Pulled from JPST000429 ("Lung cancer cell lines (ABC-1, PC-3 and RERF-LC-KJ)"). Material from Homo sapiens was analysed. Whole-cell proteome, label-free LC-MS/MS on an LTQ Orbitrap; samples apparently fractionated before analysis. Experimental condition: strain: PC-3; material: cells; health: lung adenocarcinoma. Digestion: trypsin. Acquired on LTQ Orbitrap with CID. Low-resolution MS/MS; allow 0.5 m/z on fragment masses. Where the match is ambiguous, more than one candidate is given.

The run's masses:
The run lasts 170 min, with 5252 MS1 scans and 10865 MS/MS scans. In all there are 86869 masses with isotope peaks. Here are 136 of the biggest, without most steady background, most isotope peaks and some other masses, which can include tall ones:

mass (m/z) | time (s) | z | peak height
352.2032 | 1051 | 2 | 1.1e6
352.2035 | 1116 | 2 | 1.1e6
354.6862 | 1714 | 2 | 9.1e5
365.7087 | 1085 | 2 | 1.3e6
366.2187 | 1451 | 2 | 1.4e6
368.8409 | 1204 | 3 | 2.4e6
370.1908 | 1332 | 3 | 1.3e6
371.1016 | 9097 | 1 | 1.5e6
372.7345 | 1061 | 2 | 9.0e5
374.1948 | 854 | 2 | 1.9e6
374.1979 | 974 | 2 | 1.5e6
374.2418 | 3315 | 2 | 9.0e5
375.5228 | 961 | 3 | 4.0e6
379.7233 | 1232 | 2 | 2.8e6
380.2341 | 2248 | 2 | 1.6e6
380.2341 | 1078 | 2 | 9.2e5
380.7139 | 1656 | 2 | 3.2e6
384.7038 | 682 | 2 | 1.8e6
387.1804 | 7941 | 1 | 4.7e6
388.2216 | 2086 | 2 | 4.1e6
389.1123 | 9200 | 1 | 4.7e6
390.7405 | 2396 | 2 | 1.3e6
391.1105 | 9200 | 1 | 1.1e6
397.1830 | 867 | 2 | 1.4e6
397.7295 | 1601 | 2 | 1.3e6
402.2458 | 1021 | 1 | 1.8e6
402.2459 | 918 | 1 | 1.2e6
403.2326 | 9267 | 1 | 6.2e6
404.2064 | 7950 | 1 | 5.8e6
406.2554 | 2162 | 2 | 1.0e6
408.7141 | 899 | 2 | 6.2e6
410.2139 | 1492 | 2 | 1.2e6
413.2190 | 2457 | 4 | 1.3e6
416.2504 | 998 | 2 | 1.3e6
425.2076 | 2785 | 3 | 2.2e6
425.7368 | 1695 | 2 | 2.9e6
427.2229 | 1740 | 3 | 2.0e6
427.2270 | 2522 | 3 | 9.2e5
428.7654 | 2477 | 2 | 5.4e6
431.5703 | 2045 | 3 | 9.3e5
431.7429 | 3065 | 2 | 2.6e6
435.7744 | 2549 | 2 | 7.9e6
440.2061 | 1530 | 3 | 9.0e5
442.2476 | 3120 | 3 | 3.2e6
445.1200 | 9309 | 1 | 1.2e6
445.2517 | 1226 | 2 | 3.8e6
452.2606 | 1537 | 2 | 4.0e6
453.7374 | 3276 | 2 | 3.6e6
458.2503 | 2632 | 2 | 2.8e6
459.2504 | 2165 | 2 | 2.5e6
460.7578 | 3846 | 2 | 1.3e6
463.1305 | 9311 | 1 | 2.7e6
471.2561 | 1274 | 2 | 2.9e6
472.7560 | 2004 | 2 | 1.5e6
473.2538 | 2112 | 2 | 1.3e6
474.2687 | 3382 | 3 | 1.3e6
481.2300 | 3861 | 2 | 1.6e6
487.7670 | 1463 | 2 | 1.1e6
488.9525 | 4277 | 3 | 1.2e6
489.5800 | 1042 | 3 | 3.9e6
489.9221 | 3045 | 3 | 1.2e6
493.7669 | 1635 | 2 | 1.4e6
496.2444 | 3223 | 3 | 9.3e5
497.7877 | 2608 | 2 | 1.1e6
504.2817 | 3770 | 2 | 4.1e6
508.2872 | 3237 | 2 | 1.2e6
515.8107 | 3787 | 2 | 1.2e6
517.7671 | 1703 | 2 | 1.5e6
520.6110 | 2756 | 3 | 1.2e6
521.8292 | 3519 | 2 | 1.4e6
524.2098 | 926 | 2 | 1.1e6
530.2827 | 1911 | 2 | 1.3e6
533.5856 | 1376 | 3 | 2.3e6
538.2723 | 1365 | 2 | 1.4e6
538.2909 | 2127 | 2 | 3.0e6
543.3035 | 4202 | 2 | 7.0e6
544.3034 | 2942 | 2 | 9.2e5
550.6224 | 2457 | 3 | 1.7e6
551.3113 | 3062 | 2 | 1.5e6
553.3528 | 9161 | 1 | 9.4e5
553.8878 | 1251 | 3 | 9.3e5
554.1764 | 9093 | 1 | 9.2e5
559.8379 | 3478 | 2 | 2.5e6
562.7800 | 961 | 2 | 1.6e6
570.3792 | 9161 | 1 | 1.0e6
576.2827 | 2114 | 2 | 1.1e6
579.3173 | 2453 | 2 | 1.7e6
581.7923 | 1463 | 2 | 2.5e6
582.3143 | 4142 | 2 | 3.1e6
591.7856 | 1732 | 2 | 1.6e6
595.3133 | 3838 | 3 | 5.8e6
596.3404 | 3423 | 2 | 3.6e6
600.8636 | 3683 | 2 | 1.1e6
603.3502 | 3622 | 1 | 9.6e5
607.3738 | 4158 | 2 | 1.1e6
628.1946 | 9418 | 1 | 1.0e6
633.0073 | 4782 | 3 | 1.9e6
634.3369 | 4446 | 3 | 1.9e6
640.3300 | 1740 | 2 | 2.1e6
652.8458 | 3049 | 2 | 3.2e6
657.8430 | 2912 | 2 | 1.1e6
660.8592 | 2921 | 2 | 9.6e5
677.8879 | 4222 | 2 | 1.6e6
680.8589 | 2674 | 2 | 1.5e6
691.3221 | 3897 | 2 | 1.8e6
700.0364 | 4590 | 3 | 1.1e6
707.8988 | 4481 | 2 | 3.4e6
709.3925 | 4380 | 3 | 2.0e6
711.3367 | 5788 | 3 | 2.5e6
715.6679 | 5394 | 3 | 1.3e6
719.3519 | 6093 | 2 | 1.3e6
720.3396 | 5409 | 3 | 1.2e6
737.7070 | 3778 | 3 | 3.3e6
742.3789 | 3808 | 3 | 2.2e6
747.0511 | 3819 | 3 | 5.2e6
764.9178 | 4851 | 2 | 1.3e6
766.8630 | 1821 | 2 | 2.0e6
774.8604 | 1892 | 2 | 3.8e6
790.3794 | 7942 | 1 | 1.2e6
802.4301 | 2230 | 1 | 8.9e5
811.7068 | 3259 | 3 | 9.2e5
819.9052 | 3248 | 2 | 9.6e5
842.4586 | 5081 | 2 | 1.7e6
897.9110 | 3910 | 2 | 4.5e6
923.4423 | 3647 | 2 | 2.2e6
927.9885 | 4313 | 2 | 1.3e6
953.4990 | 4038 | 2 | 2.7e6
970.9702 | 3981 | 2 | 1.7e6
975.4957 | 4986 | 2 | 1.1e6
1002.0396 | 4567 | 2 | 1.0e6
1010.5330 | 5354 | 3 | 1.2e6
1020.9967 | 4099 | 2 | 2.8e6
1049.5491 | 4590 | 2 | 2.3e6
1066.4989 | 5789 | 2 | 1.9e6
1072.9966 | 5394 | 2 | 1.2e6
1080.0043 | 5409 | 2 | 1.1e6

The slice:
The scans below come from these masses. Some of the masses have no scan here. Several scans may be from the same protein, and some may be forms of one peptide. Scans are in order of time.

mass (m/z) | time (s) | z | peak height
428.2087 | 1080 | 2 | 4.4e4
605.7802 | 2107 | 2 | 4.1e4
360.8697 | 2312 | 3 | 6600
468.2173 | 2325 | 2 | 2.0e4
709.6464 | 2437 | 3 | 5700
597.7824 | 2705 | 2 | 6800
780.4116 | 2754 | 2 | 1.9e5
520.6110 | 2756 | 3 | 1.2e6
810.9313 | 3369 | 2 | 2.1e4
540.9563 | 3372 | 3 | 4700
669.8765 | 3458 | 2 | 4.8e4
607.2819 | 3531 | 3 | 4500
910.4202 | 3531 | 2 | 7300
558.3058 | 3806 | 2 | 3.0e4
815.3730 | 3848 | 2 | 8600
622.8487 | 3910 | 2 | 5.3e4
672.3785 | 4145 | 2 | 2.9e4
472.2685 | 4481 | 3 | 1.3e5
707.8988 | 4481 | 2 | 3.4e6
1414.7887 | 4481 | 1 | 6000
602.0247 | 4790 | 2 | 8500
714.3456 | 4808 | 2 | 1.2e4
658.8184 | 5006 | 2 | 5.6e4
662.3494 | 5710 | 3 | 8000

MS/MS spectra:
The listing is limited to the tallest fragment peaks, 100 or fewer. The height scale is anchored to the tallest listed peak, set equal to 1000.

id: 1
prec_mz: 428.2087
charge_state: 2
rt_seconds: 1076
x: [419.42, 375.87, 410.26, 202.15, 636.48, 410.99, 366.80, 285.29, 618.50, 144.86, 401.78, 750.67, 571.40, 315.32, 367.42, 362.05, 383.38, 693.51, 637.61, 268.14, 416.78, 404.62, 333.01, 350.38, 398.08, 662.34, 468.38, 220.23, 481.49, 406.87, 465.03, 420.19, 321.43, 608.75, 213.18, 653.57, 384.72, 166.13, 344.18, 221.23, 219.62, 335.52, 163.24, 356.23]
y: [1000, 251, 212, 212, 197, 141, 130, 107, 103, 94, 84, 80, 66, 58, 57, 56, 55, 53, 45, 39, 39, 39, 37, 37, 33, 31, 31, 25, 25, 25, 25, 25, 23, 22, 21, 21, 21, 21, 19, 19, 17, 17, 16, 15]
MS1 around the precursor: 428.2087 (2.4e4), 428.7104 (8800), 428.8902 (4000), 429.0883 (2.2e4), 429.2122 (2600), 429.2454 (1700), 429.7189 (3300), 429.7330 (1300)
Assignment: FHHTIGGS [95%]
Assigned peaks:
163.24 → y2+
202.15 → y3-H2O+
220.23 → y3+
285.29 → b2+
315.32 → y4-H2O+
375.87 → b7++
419.42 → precursor-H2O++
571.40 → y6+
618.50 → b5-H2O+
636.48 → b5+
637.61 → b5+ M+1
693.51 → b6+
750.67 → b7+

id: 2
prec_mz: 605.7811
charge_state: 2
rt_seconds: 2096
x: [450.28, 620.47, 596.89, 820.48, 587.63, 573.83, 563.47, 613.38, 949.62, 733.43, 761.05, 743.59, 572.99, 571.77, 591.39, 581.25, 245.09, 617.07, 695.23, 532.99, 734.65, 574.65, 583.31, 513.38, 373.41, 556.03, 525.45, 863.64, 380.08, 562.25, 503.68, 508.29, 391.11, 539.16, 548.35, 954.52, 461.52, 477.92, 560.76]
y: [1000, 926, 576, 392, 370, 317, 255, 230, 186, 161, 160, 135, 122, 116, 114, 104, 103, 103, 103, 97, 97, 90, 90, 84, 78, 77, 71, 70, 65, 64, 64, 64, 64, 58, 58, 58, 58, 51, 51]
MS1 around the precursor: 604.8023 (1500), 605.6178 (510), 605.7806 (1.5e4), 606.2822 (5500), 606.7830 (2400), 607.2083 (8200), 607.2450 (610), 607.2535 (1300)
Assignment: NM(+15.99)ESIGLGM(+15.99)AR [99%]
Assigned peaks:
245.09 → b2-NH3+
373.41 → b3-H2O+
391.11 → b3+
450.28 → y4+
563.47 → y5+
591.39 → b5+
596.89 → precursor-H2O++
620.47 → y6+
733.43 → y7+
743.59 → b7-H2O+
820.48 → y8+
949.62 → y9+

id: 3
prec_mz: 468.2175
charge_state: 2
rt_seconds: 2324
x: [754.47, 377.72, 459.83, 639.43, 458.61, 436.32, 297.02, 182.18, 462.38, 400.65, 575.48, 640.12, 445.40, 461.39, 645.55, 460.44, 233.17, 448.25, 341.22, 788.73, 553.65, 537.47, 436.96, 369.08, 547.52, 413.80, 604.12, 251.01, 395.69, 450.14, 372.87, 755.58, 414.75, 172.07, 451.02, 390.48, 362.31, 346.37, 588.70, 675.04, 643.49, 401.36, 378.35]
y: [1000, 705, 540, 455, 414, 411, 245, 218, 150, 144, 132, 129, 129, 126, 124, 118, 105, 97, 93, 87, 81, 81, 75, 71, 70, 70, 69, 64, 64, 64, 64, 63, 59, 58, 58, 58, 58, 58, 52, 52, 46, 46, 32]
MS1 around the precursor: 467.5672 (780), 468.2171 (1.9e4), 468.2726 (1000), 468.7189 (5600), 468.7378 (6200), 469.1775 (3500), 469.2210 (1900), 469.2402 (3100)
Assignment: M(+15.99)LQHIDY [95%]
Assigned peaks:
182.18 → y1+
233.17 → a2+
297.02 → y2+
377.72 → b6++
547.52 → y4+
639.43 → b5+
754.47 → b6+
755.58 → b6+ M+1
788.73 → y6+

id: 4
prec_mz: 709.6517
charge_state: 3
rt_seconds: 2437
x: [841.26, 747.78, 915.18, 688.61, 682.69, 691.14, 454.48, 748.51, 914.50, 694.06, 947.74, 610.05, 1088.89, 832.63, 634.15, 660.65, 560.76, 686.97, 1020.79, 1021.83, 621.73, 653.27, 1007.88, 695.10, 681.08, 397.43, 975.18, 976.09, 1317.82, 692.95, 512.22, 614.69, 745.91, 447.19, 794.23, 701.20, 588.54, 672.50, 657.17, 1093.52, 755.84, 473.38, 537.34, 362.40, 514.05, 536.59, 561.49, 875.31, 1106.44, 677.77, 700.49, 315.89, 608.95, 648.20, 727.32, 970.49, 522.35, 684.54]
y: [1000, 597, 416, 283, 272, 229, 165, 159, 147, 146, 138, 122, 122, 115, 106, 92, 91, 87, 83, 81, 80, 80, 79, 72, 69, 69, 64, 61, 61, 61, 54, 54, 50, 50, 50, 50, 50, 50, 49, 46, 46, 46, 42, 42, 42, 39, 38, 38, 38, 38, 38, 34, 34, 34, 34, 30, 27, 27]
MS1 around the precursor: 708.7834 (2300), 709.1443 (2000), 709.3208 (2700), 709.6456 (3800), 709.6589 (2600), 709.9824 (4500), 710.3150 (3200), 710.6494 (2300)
Assignment: LGEM(+15.99)WN(+0.98)NTAADDKQPYEK [55%]; LGEM(+15.99)WNNTAADDKQ(+0.98)PYEK [25%]; LGEM(+15.99)WNN(+0.98)TAADDKQPYEK [10%]
Assigned peaks, assuming the first:
447.19 → b4+
454.48 → y7++
610.05 → y15+++
747.78 → y13++
841.26 → y14++
914.50 → y15++
1093.52 → y9+

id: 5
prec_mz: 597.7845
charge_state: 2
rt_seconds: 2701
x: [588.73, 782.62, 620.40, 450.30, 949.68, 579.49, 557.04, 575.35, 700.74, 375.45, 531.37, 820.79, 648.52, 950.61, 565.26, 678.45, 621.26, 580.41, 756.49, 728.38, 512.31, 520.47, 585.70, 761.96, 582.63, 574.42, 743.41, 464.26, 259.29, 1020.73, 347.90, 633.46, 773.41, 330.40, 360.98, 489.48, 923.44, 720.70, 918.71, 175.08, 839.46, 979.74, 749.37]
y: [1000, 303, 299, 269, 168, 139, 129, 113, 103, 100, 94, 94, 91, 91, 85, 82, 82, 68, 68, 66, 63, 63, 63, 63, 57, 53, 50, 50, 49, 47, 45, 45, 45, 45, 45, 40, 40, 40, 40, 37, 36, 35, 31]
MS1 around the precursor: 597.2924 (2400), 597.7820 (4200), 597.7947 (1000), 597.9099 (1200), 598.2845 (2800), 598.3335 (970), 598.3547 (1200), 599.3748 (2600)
Against scan 2, this peptide measures about 15.99 Da lighter. The peaks in common include that scan's y4+, y6+ and y8+. Shifted by that mass: scan 2's b5+ to 575.35.
Assignment: NMESIGLGM(+15.99)AR [95%]
Assigned peaks:
375.45 → b3+ or y3-H2O+
450.30 → y4+
575.35 → b5+
588.73 → precursor-H2O++
620.40 → y6+
621.26 → y6+ M+1
728.38 → b7-NH3+
820.79 → y8+
949.68 → y9+ or b9+
1020.73 → b10+

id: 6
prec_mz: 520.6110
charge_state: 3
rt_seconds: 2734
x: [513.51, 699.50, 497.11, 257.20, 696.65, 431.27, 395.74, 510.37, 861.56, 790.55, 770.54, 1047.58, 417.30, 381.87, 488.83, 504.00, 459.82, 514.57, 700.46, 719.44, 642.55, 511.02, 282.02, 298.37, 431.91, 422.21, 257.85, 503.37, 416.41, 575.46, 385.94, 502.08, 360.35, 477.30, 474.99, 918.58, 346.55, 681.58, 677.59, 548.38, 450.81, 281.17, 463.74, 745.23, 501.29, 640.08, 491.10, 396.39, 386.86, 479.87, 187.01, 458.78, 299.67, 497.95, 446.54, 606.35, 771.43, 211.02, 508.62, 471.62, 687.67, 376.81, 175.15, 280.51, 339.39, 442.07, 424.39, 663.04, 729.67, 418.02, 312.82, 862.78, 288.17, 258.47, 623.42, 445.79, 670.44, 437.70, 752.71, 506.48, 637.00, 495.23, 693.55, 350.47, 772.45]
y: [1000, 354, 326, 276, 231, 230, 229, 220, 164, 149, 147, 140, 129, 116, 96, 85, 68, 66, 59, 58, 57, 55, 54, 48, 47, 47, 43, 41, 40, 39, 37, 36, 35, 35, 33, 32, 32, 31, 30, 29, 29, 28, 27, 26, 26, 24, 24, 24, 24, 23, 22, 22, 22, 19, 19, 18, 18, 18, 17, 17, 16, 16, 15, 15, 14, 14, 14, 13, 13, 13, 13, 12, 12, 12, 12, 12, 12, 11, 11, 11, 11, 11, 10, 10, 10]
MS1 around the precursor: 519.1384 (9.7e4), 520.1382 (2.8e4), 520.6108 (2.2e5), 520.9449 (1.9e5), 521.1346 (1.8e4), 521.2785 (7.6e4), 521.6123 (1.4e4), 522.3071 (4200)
Assignment: APLEHELAGEPQLR [99%]
Assigned peaks:
257.20 → y4++
385.94 → y7++
395.74 → b7++
416.41 → y3+
431.27 → b8++
459.82 → b9++
497.11 → y13+++
513.51 → y4+
514.57 → y4+ M+1
548.38 → b5+
575.46 → y10++
640.08 → y11++
642.55 → y5+
681.58 → y6-H2O+
696.65 → y12++
699.50 → y6+
700.46 → y6+ M+1
745.23 → y13++
770.54 → y7+
771.43 → y7+ M+1
790.55 → b7+
861.56 → b8+
918.58 → b9+
1047.58 → b10+

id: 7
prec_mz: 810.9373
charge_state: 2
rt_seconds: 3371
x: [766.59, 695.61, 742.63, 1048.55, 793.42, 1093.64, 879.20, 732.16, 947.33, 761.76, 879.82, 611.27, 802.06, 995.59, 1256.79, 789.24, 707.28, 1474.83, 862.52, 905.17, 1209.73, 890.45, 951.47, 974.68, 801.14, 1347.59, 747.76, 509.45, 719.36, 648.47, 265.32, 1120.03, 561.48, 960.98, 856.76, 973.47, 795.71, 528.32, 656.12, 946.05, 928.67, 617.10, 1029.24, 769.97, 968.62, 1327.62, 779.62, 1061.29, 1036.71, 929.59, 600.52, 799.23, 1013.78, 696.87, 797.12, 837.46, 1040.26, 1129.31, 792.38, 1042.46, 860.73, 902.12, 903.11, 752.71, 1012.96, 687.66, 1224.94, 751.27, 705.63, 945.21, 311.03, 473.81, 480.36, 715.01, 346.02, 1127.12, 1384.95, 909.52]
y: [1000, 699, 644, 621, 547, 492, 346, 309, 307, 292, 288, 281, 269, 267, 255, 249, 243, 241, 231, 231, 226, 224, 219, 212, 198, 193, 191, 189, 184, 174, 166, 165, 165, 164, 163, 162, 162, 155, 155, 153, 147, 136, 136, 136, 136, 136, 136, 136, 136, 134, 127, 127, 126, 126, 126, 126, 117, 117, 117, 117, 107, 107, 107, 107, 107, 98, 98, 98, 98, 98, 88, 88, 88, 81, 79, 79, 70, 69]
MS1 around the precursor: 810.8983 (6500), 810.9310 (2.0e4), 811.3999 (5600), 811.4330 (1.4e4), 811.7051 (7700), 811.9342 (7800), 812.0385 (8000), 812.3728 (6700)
Assignment: ISQQATLLASNEAFK [90%]
Assigned peaks:
528.32 → b5+
695.61 → y6+
742.63 → b7+
766.59 → y7+
802.06 → precursor-H2O++
909.52 → b9-NH3+
974.68 → y9-H2O+
1013.78 → b10+
1093.64 → y10+
1256.79 → b12+
1474.83 → b14+

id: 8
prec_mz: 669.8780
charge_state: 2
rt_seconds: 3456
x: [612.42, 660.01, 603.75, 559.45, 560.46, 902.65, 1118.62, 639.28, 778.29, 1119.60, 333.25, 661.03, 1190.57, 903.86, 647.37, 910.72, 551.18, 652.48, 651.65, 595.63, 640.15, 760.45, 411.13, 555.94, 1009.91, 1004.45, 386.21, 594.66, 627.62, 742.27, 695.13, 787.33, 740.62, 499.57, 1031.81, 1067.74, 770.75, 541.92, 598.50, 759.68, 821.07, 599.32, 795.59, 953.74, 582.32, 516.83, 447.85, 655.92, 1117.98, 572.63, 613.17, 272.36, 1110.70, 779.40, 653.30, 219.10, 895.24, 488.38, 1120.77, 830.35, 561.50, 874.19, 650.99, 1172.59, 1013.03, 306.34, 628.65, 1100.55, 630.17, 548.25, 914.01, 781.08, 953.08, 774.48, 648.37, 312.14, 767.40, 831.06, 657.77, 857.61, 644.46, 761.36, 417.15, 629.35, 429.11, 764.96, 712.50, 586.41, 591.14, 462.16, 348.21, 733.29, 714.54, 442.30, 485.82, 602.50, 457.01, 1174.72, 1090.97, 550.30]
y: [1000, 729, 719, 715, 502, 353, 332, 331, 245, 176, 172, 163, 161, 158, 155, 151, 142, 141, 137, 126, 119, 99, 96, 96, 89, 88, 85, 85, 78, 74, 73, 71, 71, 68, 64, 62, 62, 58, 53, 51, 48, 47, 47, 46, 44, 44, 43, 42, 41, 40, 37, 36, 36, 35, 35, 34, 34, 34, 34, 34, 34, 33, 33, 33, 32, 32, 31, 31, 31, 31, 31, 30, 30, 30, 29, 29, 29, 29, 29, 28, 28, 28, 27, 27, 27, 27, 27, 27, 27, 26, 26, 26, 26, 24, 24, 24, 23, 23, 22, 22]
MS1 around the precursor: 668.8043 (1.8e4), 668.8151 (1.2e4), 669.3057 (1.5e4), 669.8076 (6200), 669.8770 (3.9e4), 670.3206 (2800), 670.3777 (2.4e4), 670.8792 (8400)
Assignment: NNTVGLIQLNRP [99%]
Assigned peaks:
312.14 → b3-H2O+
386.21 → y3+
411.13 → b4-H2O+
429.11 → b4+
555.94 → y10++
582.32 → b6-NH3+
612.42 → b11++
712.50 → b7+
910.72 → y8+
1009.91 → y9+
1110.70 → y10+

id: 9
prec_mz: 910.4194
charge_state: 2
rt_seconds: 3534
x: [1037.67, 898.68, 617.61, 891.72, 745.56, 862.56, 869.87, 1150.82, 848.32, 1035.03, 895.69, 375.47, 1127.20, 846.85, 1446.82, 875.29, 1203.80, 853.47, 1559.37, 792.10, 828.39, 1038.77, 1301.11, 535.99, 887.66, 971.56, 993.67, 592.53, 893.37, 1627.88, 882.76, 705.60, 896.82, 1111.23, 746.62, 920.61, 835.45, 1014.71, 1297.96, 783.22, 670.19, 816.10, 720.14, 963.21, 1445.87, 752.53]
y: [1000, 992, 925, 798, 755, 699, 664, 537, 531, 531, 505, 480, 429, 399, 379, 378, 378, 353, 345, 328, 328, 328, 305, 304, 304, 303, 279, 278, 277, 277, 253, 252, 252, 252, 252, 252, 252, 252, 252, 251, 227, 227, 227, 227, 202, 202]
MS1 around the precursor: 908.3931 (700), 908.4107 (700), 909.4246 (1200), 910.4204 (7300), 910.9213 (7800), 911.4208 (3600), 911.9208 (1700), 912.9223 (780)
Assignment: M(+15.99)VEM(+15.99)FLEYQNQISR [90%]
Assigned peaks:
375.47 → y3+
617.61 → y5+
745.56 → y6+
746.62 → y6+ M+1
1037.67 → y8+
1038.77 → y8+ M+1
1150.82 → y9+
1203.80 → b9+
1297.96 → y10+
1445.87 → b11+
1627.88 → b13-H2O+

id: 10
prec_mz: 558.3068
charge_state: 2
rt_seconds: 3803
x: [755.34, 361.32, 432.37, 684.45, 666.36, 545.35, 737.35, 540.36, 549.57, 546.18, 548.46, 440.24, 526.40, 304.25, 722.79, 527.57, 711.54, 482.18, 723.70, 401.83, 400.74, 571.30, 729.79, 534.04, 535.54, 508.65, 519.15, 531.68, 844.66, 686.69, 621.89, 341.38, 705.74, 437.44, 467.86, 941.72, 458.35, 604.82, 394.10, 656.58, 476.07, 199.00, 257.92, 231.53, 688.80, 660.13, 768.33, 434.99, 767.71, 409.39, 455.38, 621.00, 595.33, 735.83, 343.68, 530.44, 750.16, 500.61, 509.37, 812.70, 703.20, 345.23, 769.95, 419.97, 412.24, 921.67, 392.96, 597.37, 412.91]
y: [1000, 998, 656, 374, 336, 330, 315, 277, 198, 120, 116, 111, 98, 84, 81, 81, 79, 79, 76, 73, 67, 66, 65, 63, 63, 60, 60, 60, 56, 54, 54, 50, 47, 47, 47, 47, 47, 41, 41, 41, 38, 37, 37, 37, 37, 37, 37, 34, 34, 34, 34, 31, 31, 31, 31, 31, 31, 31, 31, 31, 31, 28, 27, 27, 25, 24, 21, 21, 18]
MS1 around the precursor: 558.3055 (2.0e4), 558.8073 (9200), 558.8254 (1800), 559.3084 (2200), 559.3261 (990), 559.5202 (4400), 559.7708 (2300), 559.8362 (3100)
Assignment: GTLDALLAGER [99%]
Assigned peaks:
304.25 → y2+
361.32 → y3+
432.37 → y4+
440.24 → b5-H2O+
458.35 → b5+
545.35 → y5+
546.18 → y5+ M+1
549.57 → precursor-H2O++
571.30 → b6+
666.36 → b7-H2O+
684.45 → b7+
711.54 → y7-H2O+
737.35 → b8-H2O+
755.34 → b8+
844.66 → y8+

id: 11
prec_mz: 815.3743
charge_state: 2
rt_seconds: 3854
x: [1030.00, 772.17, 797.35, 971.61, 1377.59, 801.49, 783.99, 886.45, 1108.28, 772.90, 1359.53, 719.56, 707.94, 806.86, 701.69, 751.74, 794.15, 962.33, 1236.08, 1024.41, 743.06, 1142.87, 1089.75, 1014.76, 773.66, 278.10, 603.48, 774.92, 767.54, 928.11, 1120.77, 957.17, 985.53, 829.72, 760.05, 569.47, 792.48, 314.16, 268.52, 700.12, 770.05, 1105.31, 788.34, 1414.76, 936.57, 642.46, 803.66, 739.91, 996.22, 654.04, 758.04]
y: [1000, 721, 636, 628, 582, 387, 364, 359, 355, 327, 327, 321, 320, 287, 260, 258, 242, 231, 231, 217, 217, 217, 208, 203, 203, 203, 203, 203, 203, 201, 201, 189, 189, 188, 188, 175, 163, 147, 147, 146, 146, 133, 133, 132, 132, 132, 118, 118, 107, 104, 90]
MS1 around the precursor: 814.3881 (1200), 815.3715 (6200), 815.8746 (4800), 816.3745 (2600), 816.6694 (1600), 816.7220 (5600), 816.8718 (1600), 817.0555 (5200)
Assignment: ENDEIEAGIHGLVSM(+15.99) [95%]
Assigned peaks:
772.90 → y7+
801.49 → b7+
806.86 → precursor-H2O++
829.72 → y8+
971.61 → b9+
1030.00 → y10+
1142.87 → y11+
1377.59 → b13+

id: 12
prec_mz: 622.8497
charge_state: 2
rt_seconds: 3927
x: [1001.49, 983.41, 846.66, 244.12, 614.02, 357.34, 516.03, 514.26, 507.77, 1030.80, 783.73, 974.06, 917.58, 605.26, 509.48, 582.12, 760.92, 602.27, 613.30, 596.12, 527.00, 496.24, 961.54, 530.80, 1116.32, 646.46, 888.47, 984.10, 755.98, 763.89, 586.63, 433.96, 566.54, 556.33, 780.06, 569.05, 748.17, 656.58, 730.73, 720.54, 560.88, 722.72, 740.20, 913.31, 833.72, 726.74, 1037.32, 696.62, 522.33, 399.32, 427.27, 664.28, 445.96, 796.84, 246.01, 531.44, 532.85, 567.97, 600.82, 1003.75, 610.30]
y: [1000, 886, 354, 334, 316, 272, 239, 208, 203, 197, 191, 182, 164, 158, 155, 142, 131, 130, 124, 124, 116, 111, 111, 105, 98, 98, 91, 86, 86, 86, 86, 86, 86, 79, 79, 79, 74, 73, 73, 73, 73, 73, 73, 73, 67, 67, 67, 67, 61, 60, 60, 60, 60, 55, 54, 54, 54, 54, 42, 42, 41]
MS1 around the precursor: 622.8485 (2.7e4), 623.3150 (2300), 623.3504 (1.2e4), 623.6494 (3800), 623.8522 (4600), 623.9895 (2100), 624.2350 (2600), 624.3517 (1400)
Assignment: LTLADC[+71.0371]SLLPK [90%]
Assigned peaks:
244.12 → y2+
357.34 → y3+
399.32 → b4+
496.24 → b5-H2O+
514.26 → b5+
516.03 → y9++
566.54 → y10++
614.02 → precursor-H2O++
846.66 → y7+
888.47 → b8+
917.58 → y8+
1001.49 → b9+
1030.80 → y9+

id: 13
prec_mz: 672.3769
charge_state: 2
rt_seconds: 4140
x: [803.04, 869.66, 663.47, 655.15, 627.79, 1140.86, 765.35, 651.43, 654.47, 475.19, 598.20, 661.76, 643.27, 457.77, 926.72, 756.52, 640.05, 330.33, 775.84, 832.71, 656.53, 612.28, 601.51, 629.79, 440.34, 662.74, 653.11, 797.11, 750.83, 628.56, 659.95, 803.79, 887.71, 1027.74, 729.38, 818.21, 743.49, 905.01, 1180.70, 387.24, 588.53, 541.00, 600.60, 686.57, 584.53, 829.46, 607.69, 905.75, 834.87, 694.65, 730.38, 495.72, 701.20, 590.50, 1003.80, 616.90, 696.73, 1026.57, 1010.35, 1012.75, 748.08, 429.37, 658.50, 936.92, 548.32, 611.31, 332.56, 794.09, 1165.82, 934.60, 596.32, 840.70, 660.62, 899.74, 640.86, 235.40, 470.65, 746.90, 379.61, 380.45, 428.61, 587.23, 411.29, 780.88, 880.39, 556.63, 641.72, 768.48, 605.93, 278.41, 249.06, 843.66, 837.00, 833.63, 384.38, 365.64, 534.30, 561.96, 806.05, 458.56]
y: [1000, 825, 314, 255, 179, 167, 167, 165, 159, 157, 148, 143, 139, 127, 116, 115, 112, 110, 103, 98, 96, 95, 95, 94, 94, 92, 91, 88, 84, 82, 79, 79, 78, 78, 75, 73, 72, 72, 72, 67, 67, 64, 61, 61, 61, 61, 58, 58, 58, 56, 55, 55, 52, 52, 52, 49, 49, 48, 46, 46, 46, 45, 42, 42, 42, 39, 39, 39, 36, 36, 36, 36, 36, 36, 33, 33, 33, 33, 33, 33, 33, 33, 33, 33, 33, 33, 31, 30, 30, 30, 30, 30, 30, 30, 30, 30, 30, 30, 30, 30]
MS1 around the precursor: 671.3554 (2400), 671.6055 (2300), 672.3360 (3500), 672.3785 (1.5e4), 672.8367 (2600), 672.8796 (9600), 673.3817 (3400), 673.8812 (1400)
Assignment: KQSLGELIGTLNA [98%]
Assigned peaks:
429.37 → a4+
440.34 → b4-NH3+
475.19 → y5+
588.53 → y6+
643.27 → b6+
663.47 → precursor-H2O++
756.52 → b7+
869.66 → b8+
887.71 → y9+
926.72 → b9+
1027.74 → b10+
1140.86 → b11+

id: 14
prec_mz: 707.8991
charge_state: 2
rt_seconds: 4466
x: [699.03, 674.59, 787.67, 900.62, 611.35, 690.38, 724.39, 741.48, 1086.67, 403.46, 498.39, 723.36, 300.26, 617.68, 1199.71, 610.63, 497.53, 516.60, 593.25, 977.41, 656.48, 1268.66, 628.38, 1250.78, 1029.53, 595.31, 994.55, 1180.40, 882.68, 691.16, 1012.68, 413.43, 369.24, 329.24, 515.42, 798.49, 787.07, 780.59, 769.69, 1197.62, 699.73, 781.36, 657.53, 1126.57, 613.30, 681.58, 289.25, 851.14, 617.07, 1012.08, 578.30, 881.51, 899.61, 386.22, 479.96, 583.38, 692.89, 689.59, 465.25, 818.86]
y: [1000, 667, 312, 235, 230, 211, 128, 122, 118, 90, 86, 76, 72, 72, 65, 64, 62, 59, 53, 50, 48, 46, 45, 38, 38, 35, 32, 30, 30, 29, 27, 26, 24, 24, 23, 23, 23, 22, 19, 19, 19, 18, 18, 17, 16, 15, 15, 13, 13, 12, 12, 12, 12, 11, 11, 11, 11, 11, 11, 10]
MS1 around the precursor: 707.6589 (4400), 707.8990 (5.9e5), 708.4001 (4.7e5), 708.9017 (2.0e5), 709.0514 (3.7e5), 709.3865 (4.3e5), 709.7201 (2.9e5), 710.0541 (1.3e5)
Assignment: QSLGELIGTLNAAK [99%]
Assigned peaks:
329.24 → b3+
369.24 → b4-NH3+
403.46 → y4+
498.39 → y5-H2O+ or b5-NH3+
516.60 → y5+
611.35 → b6-NH3+
628.38 → b6+
656.48 → y7-H2O+
657.53 → y7-H2O+ M+1
674.59 → y7+
699.03 → precursor-H2O++
723.36 → b7-H2O+
724.39 → b7-NH3+
741.48 → b7+
780.59 → b8-H2O+
787.67 → y8+
798.49 → b8+
900.62 → y9+
994.55 → b10-H2O+
1029.53 → y10+
1086.67 → y11+
1199.71 → y12+
1250.78 → b13-H2O+

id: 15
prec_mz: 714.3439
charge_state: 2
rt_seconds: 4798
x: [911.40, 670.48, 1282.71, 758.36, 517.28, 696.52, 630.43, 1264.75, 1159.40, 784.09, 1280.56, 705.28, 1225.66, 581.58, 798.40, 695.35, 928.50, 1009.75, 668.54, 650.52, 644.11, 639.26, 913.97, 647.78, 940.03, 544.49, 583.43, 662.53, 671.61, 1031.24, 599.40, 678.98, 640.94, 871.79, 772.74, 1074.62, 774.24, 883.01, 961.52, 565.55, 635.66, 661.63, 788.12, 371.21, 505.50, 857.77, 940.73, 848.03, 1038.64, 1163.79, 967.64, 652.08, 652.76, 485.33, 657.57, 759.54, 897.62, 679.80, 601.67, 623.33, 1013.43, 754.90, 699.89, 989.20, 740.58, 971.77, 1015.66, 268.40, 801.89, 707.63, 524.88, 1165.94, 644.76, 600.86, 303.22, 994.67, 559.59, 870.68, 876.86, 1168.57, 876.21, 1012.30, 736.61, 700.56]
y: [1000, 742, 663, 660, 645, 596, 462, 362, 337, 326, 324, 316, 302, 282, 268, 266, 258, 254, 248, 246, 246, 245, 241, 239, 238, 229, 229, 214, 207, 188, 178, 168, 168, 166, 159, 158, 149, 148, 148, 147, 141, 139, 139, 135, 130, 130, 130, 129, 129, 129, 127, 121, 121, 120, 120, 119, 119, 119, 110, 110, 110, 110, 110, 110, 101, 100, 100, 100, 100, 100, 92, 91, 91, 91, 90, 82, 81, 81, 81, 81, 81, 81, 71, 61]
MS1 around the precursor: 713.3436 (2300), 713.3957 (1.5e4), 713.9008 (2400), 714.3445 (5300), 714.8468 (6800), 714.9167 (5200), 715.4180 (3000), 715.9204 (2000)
Assignment: IQEWLQLTM(+15.99)YS [99%]
Assigned peaks:
371.21 → b3+
517.28 → y4+
630.43 → y5+
670.48 → b5+
671.61 → b5+ M+1
705.28 → precursor-H2O++
758.36 → y6+
759.54 → y6+ M+1
798.40 → b6+
911.40 → b7+
1159.40 → b9+
1168.57 → y9-H2O+

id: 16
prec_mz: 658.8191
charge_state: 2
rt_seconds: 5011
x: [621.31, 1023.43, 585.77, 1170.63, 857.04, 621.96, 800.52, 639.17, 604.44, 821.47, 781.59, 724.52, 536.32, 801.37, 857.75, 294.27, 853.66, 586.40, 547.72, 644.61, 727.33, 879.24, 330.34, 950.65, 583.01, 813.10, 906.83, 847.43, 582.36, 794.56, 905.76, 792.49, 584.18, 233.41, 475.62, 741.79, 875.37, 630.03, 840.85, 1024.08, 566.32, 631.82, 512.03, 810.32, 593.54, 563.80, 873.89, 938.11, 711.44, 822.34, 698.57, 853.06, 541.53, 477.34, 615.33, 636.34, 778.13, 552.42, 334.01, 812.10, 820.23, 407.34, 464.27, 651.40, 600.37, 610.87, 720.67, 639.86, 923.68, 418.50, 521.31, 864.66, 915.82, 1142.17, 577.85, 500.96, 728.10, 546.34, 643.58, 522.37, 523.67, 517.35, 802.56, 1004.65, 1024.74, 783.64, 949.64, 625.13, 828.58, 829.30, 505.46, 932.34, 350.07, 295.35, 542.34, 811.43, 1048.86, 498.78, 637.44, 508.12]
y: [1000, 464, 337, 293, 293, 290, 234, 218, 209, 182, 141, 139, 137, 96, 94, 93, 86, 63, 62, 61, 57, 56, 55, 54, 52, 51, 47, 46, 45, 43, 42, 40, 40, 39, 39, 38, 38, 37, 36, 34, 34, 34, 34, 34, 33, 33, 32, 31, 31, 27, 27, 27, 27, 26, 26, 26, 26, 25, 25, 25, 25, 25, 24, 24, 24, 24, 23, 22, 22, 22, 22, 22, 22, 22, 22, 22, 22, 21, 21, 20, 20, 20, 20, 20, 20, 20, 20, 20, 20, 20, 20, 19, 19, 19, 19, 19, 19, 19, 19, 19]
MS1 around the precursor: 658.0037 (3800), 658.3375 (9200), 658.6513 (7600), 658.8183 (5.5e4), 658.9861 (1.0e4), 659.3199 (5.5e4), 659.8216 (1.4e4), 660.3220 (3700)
Assignment: FYGPAGPYGIFAG [99%]
Assigned peaks:
294.27 → y3+
407.34 → y4+
464.27 → y5+
536.32 → b5+
724.52 → y7+
781.59 → y8+
853.66 → b8+
949.64 → y10+
1023.43 → b10+
1170.63 → b11+

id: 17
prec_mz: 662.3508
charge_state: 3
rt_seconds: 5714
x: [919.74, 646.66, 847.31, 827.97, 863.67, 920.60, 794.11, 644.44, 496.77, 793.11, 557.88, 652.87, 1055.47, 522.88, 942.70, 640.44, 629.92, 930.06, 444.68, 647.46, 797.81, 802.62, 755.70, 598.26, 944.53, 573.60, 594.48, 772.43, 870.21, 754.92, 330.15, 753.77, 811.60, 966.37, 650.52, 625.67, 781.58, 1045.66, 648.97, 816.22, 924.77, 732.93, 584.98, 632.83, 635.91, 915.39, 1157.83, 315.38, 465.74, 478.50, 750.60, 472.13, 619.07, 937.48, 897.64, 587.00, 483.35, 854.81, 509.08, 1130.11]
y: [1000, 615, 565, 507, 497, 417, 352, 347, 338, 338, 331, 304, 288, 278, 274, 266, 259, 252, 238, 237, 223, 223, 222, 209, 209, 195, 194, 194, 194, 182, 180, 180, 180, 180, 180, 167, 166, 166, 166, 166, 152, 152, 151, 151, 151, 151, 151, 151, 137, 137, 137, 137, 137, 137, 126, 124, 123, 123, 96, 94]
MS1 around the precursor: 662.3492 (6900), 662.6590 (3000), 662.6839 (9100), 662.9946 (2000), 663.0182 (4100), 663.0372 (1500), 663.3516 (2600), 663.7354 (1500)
Assignment: ALNALC[+71.0371]DGLIDELNQALK [90%]
Assigned peaks:
465.74 → y8++
483.35 → b5+
650.52 → b12++
754.92 → b14-H2O++
772.43 → b7+
827.97 → b15++
863.67 → b16++
919.74 → b17++
1055.47 → b10+

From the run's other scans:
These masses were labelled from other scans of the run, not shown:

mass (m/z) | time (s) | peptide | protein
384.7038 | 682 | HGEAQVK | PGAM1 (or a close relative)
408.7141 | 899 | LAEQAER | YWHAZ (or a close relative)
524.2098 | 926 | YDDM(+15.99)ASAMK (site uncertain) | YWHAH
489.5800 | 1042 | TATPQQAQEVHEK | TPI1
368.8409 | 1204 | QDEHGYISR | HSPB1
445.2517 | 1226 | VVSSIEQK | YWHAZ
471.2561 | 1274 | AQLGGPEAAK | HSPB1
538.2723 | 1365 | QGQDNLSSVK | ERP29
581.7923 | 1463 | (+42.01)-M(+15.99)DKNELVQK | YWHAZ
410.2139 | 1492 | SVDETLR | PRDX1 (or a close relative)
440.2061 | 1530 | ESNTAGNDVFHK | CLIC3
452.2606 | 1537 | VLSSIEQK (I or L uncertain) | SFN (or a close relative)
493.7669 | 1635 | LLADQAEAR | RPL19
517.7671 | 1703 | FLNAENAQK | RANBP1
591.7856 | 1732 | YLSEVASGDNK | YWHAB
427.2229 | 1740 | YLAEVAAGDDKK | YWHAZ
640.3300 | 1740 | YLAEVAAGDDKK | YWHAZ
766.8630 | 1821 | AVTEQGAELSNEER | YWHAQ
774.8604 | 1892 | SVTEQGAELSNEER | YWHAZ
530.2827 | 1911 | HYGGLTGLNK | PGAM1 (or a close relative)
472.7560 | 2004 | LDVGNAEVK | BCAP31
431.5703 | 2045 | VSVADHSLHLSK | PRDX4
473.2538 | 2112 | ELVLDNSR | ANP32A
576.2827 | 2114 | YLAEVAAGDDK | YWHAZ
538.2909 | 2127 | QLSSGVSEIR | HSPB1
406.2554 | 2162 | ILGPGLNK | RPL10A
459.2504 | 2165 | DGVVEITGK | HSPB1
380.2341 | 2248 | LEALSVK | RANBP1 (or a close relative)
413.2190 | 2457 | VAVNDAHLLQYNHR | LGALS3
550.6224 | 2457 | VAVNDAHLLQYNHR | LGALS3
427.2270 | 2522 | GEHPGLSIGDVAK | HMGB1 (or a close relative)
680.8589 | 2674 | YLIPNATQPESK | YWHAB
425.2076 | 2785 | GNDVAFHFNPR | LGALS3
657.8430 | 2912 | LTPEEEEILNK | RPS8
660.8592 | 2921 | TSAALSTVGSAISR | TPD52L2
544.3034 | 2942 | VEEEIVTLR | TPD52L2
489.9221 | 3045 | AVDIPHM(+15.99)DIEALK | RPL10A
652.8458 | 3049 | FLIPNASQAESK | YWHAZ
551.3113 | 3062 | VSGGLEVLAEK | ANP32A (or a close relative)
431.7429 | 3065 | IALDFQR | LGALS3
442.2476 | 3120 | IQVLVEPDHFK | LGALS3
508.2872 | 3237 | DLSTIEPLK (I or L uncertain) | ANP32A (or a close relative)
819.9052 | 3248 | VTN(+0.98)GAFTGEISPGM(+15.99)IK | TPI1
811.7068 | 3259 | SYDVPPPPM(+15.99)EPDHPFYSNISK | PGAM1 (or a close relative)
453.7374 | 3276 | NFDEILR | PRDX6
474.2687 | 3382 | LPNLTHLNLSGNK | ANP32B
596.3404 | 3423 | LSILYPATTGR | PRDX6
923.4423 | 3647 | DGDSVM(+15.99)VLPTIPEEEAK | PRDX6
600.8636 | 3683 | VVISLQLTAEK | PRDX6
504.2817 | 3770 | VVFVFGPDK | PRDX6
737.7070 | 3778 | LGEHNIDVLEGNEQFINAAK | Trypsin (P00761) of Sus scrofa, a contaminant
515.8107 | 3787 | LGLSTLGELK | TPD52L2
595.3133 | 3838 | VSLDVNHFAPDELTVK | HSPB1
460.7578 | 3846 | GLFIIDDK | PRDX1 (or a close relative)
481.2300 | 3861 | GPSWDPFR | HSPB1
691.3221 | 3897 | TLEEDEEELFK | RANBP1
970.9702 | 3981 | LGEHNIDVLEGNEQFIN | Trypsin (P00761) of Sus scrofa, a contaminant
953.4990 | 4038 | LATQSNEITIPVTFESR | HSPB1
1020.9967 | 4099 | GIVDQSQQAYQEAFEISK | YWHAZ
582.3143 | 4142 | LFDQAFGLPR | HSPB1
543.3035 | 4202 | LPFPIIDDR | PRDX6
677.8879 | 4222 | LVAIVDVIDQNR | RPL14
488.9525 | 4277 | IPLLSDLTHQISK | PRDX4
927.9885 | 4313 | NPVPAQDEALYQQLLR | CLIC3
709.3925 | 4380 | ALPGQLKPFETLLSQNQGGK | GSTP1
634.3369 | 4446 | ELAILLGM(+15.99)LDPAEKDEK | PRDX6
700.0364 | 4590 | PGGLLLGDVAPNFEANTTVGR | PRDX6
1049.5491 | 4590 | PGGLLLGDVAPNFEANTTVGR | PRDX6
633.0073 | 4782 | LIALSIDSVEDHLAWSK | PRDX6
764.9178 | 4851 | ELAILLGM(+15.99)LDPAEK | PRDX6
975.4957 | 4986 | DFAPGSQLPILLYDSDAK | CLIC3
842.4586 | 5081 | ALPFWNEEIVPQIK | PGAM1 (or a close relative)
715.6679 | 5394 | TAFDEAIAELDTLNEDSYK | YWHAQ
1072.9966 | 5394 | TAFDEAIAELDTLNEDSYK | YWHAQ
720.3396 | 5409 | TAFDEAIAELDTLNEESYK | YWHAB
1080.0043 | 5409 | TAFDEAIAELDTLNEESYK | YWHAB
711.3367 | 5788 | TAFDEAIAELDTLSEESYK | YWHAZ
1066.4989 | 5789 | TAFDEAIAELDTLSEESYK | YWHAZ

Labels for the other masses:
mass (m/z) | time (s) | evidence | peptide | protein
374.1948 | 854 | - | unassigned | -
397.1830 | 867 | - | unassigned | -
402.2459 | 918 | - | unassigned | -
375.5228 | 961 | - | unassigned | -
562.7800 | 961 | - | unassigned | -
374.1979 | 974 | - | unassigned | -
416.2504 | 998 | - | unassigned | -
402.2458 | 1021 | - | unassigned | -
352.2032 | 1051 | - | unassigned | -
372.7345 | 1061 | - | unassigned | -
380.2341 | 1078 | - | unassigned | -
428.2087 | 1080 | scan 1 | FHHTIGGS | RPL15
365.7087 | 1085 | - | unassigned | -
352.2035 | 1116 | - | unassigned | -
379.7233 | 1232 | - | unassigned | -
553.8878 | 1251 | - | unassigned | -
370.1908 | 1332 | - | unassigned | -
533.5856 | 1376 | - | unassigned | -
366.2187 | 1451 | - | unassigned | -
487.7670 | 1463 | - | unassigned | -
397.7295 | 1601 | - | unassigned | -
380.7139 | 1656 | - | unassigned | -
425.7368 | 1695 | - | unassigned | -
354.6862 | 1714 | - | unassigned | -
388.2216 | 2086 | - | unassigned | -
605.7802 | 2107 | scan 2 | NM(+15.99)ESIGLGM(+15.99)AR | UPK2
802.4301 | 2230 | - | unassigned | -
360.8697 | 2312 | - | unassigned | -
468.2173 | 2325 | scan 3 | M(+15.99)LQHIDY | SNRPB (or a close relative)
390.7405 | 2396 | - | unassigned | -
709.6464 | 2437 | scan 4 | LGEM(+15.99)WN(+0.98)NTAADDKQPYEK (site uncertain) | HMGB1
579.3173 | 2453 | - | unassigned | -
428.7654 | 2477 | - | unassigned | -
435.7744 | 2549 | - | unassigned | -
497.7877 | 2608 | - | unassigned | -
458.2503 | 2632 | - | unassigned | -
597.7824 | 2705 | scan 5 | NMESIGLGM(+15.99)AR | UPK2
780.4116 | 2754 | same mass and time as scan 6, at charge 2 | APLEHELAGEPQLR | CLIC3
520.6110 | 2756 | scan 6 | APLEHELAGEPQLR | CLIC3
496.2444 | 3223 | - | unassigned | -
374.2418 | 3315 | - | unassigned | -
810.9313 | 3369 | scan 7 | ISQQATLLASNEAFK | BCAP31
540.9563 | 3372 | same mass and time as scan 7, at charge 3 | ISQQATLLASNEAFK | BCAP31
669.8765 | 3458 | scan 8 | NNTVGLIQLNRP | ECHS1
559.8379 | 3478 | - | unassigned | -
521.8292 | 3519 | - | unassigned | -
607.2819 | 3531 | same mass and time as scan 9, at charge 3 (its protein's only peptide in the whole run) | M(+15.99)VEM(+15.99)FLEYQNQISR | SPC25 (rests on one peptide)
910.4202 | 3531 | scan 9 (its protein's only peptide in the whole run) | M(+15.99)VEM(+15.99)FLEYQNQISR | SPC25 (rests on one peptide)
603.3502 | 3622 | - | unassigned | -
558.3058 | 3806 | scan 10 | GTLDALLAGER | EEF1AKMT4 (or a close relative)
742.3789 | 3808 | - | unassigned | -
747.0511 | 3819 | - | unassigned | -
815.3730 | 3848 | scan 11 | ENDEIEAGIHGLVSM(+15.99) | FAHD1
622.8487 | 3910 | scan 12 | LTLADC[+71.0371]SLLPK | CLIC3 (or a close relative)
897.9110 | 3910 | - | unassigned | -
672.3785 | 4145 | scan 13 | KQSLGELIGTLNA | TPI1
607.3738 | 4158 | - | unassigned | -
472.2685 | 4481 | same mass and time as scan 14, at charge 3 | QSLGELIGTLNAAK | TPI1
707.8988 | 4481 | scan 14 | QSLGELIGTLNAAK | TPI1
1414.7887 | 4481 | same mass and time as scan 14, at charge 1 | QSLGELIGTLNAAK | TPI1
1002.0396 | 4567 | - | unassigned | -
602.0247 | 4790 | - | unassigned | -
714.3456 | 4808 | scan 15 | IQEWLQLTM(+15.99)YS | CAPNS1
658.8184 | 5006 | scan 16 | FYGPAGPYGIFAG | PGRMC2
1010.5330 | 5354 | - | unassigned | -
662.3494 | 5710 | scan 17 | ALNALC[+71.0371]DGLIDELNQALK | ECHS1
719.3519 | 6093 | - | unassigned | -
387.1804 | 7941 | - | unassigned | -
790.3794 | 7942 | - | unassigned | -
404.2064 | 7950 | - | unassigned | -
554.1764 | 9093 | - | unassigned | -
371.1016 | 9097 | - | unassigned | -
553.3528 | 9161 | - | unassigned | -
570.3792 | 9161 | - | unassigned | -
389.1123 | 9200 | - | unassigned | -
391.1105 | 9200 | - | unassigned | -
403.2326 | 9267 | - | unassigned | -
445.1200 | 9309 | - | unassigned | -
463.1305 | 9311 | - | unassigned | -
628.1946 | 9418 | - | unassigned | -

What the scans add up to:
- Scans 6 and 12: 2 peptides of Chloride intracellular channel protein 3 (CLIC3, O95833). These scans cover residues 144-157 and 169-179 of its 236 residues. 1 of the peptides could also come from a close relative.
- Scans 8 and 17: 2 peptides of Enoyl-CoA hydratase, mitochondrial (ECHS1, P30084). These scans cover residues 44-55 and 57-74 of its 290 residues.
- Scans 13 and 14: 2 peptides of Triosephosphate isomerase (TPI1, P60174). These scans cover residues 19-33 of its 249 residues.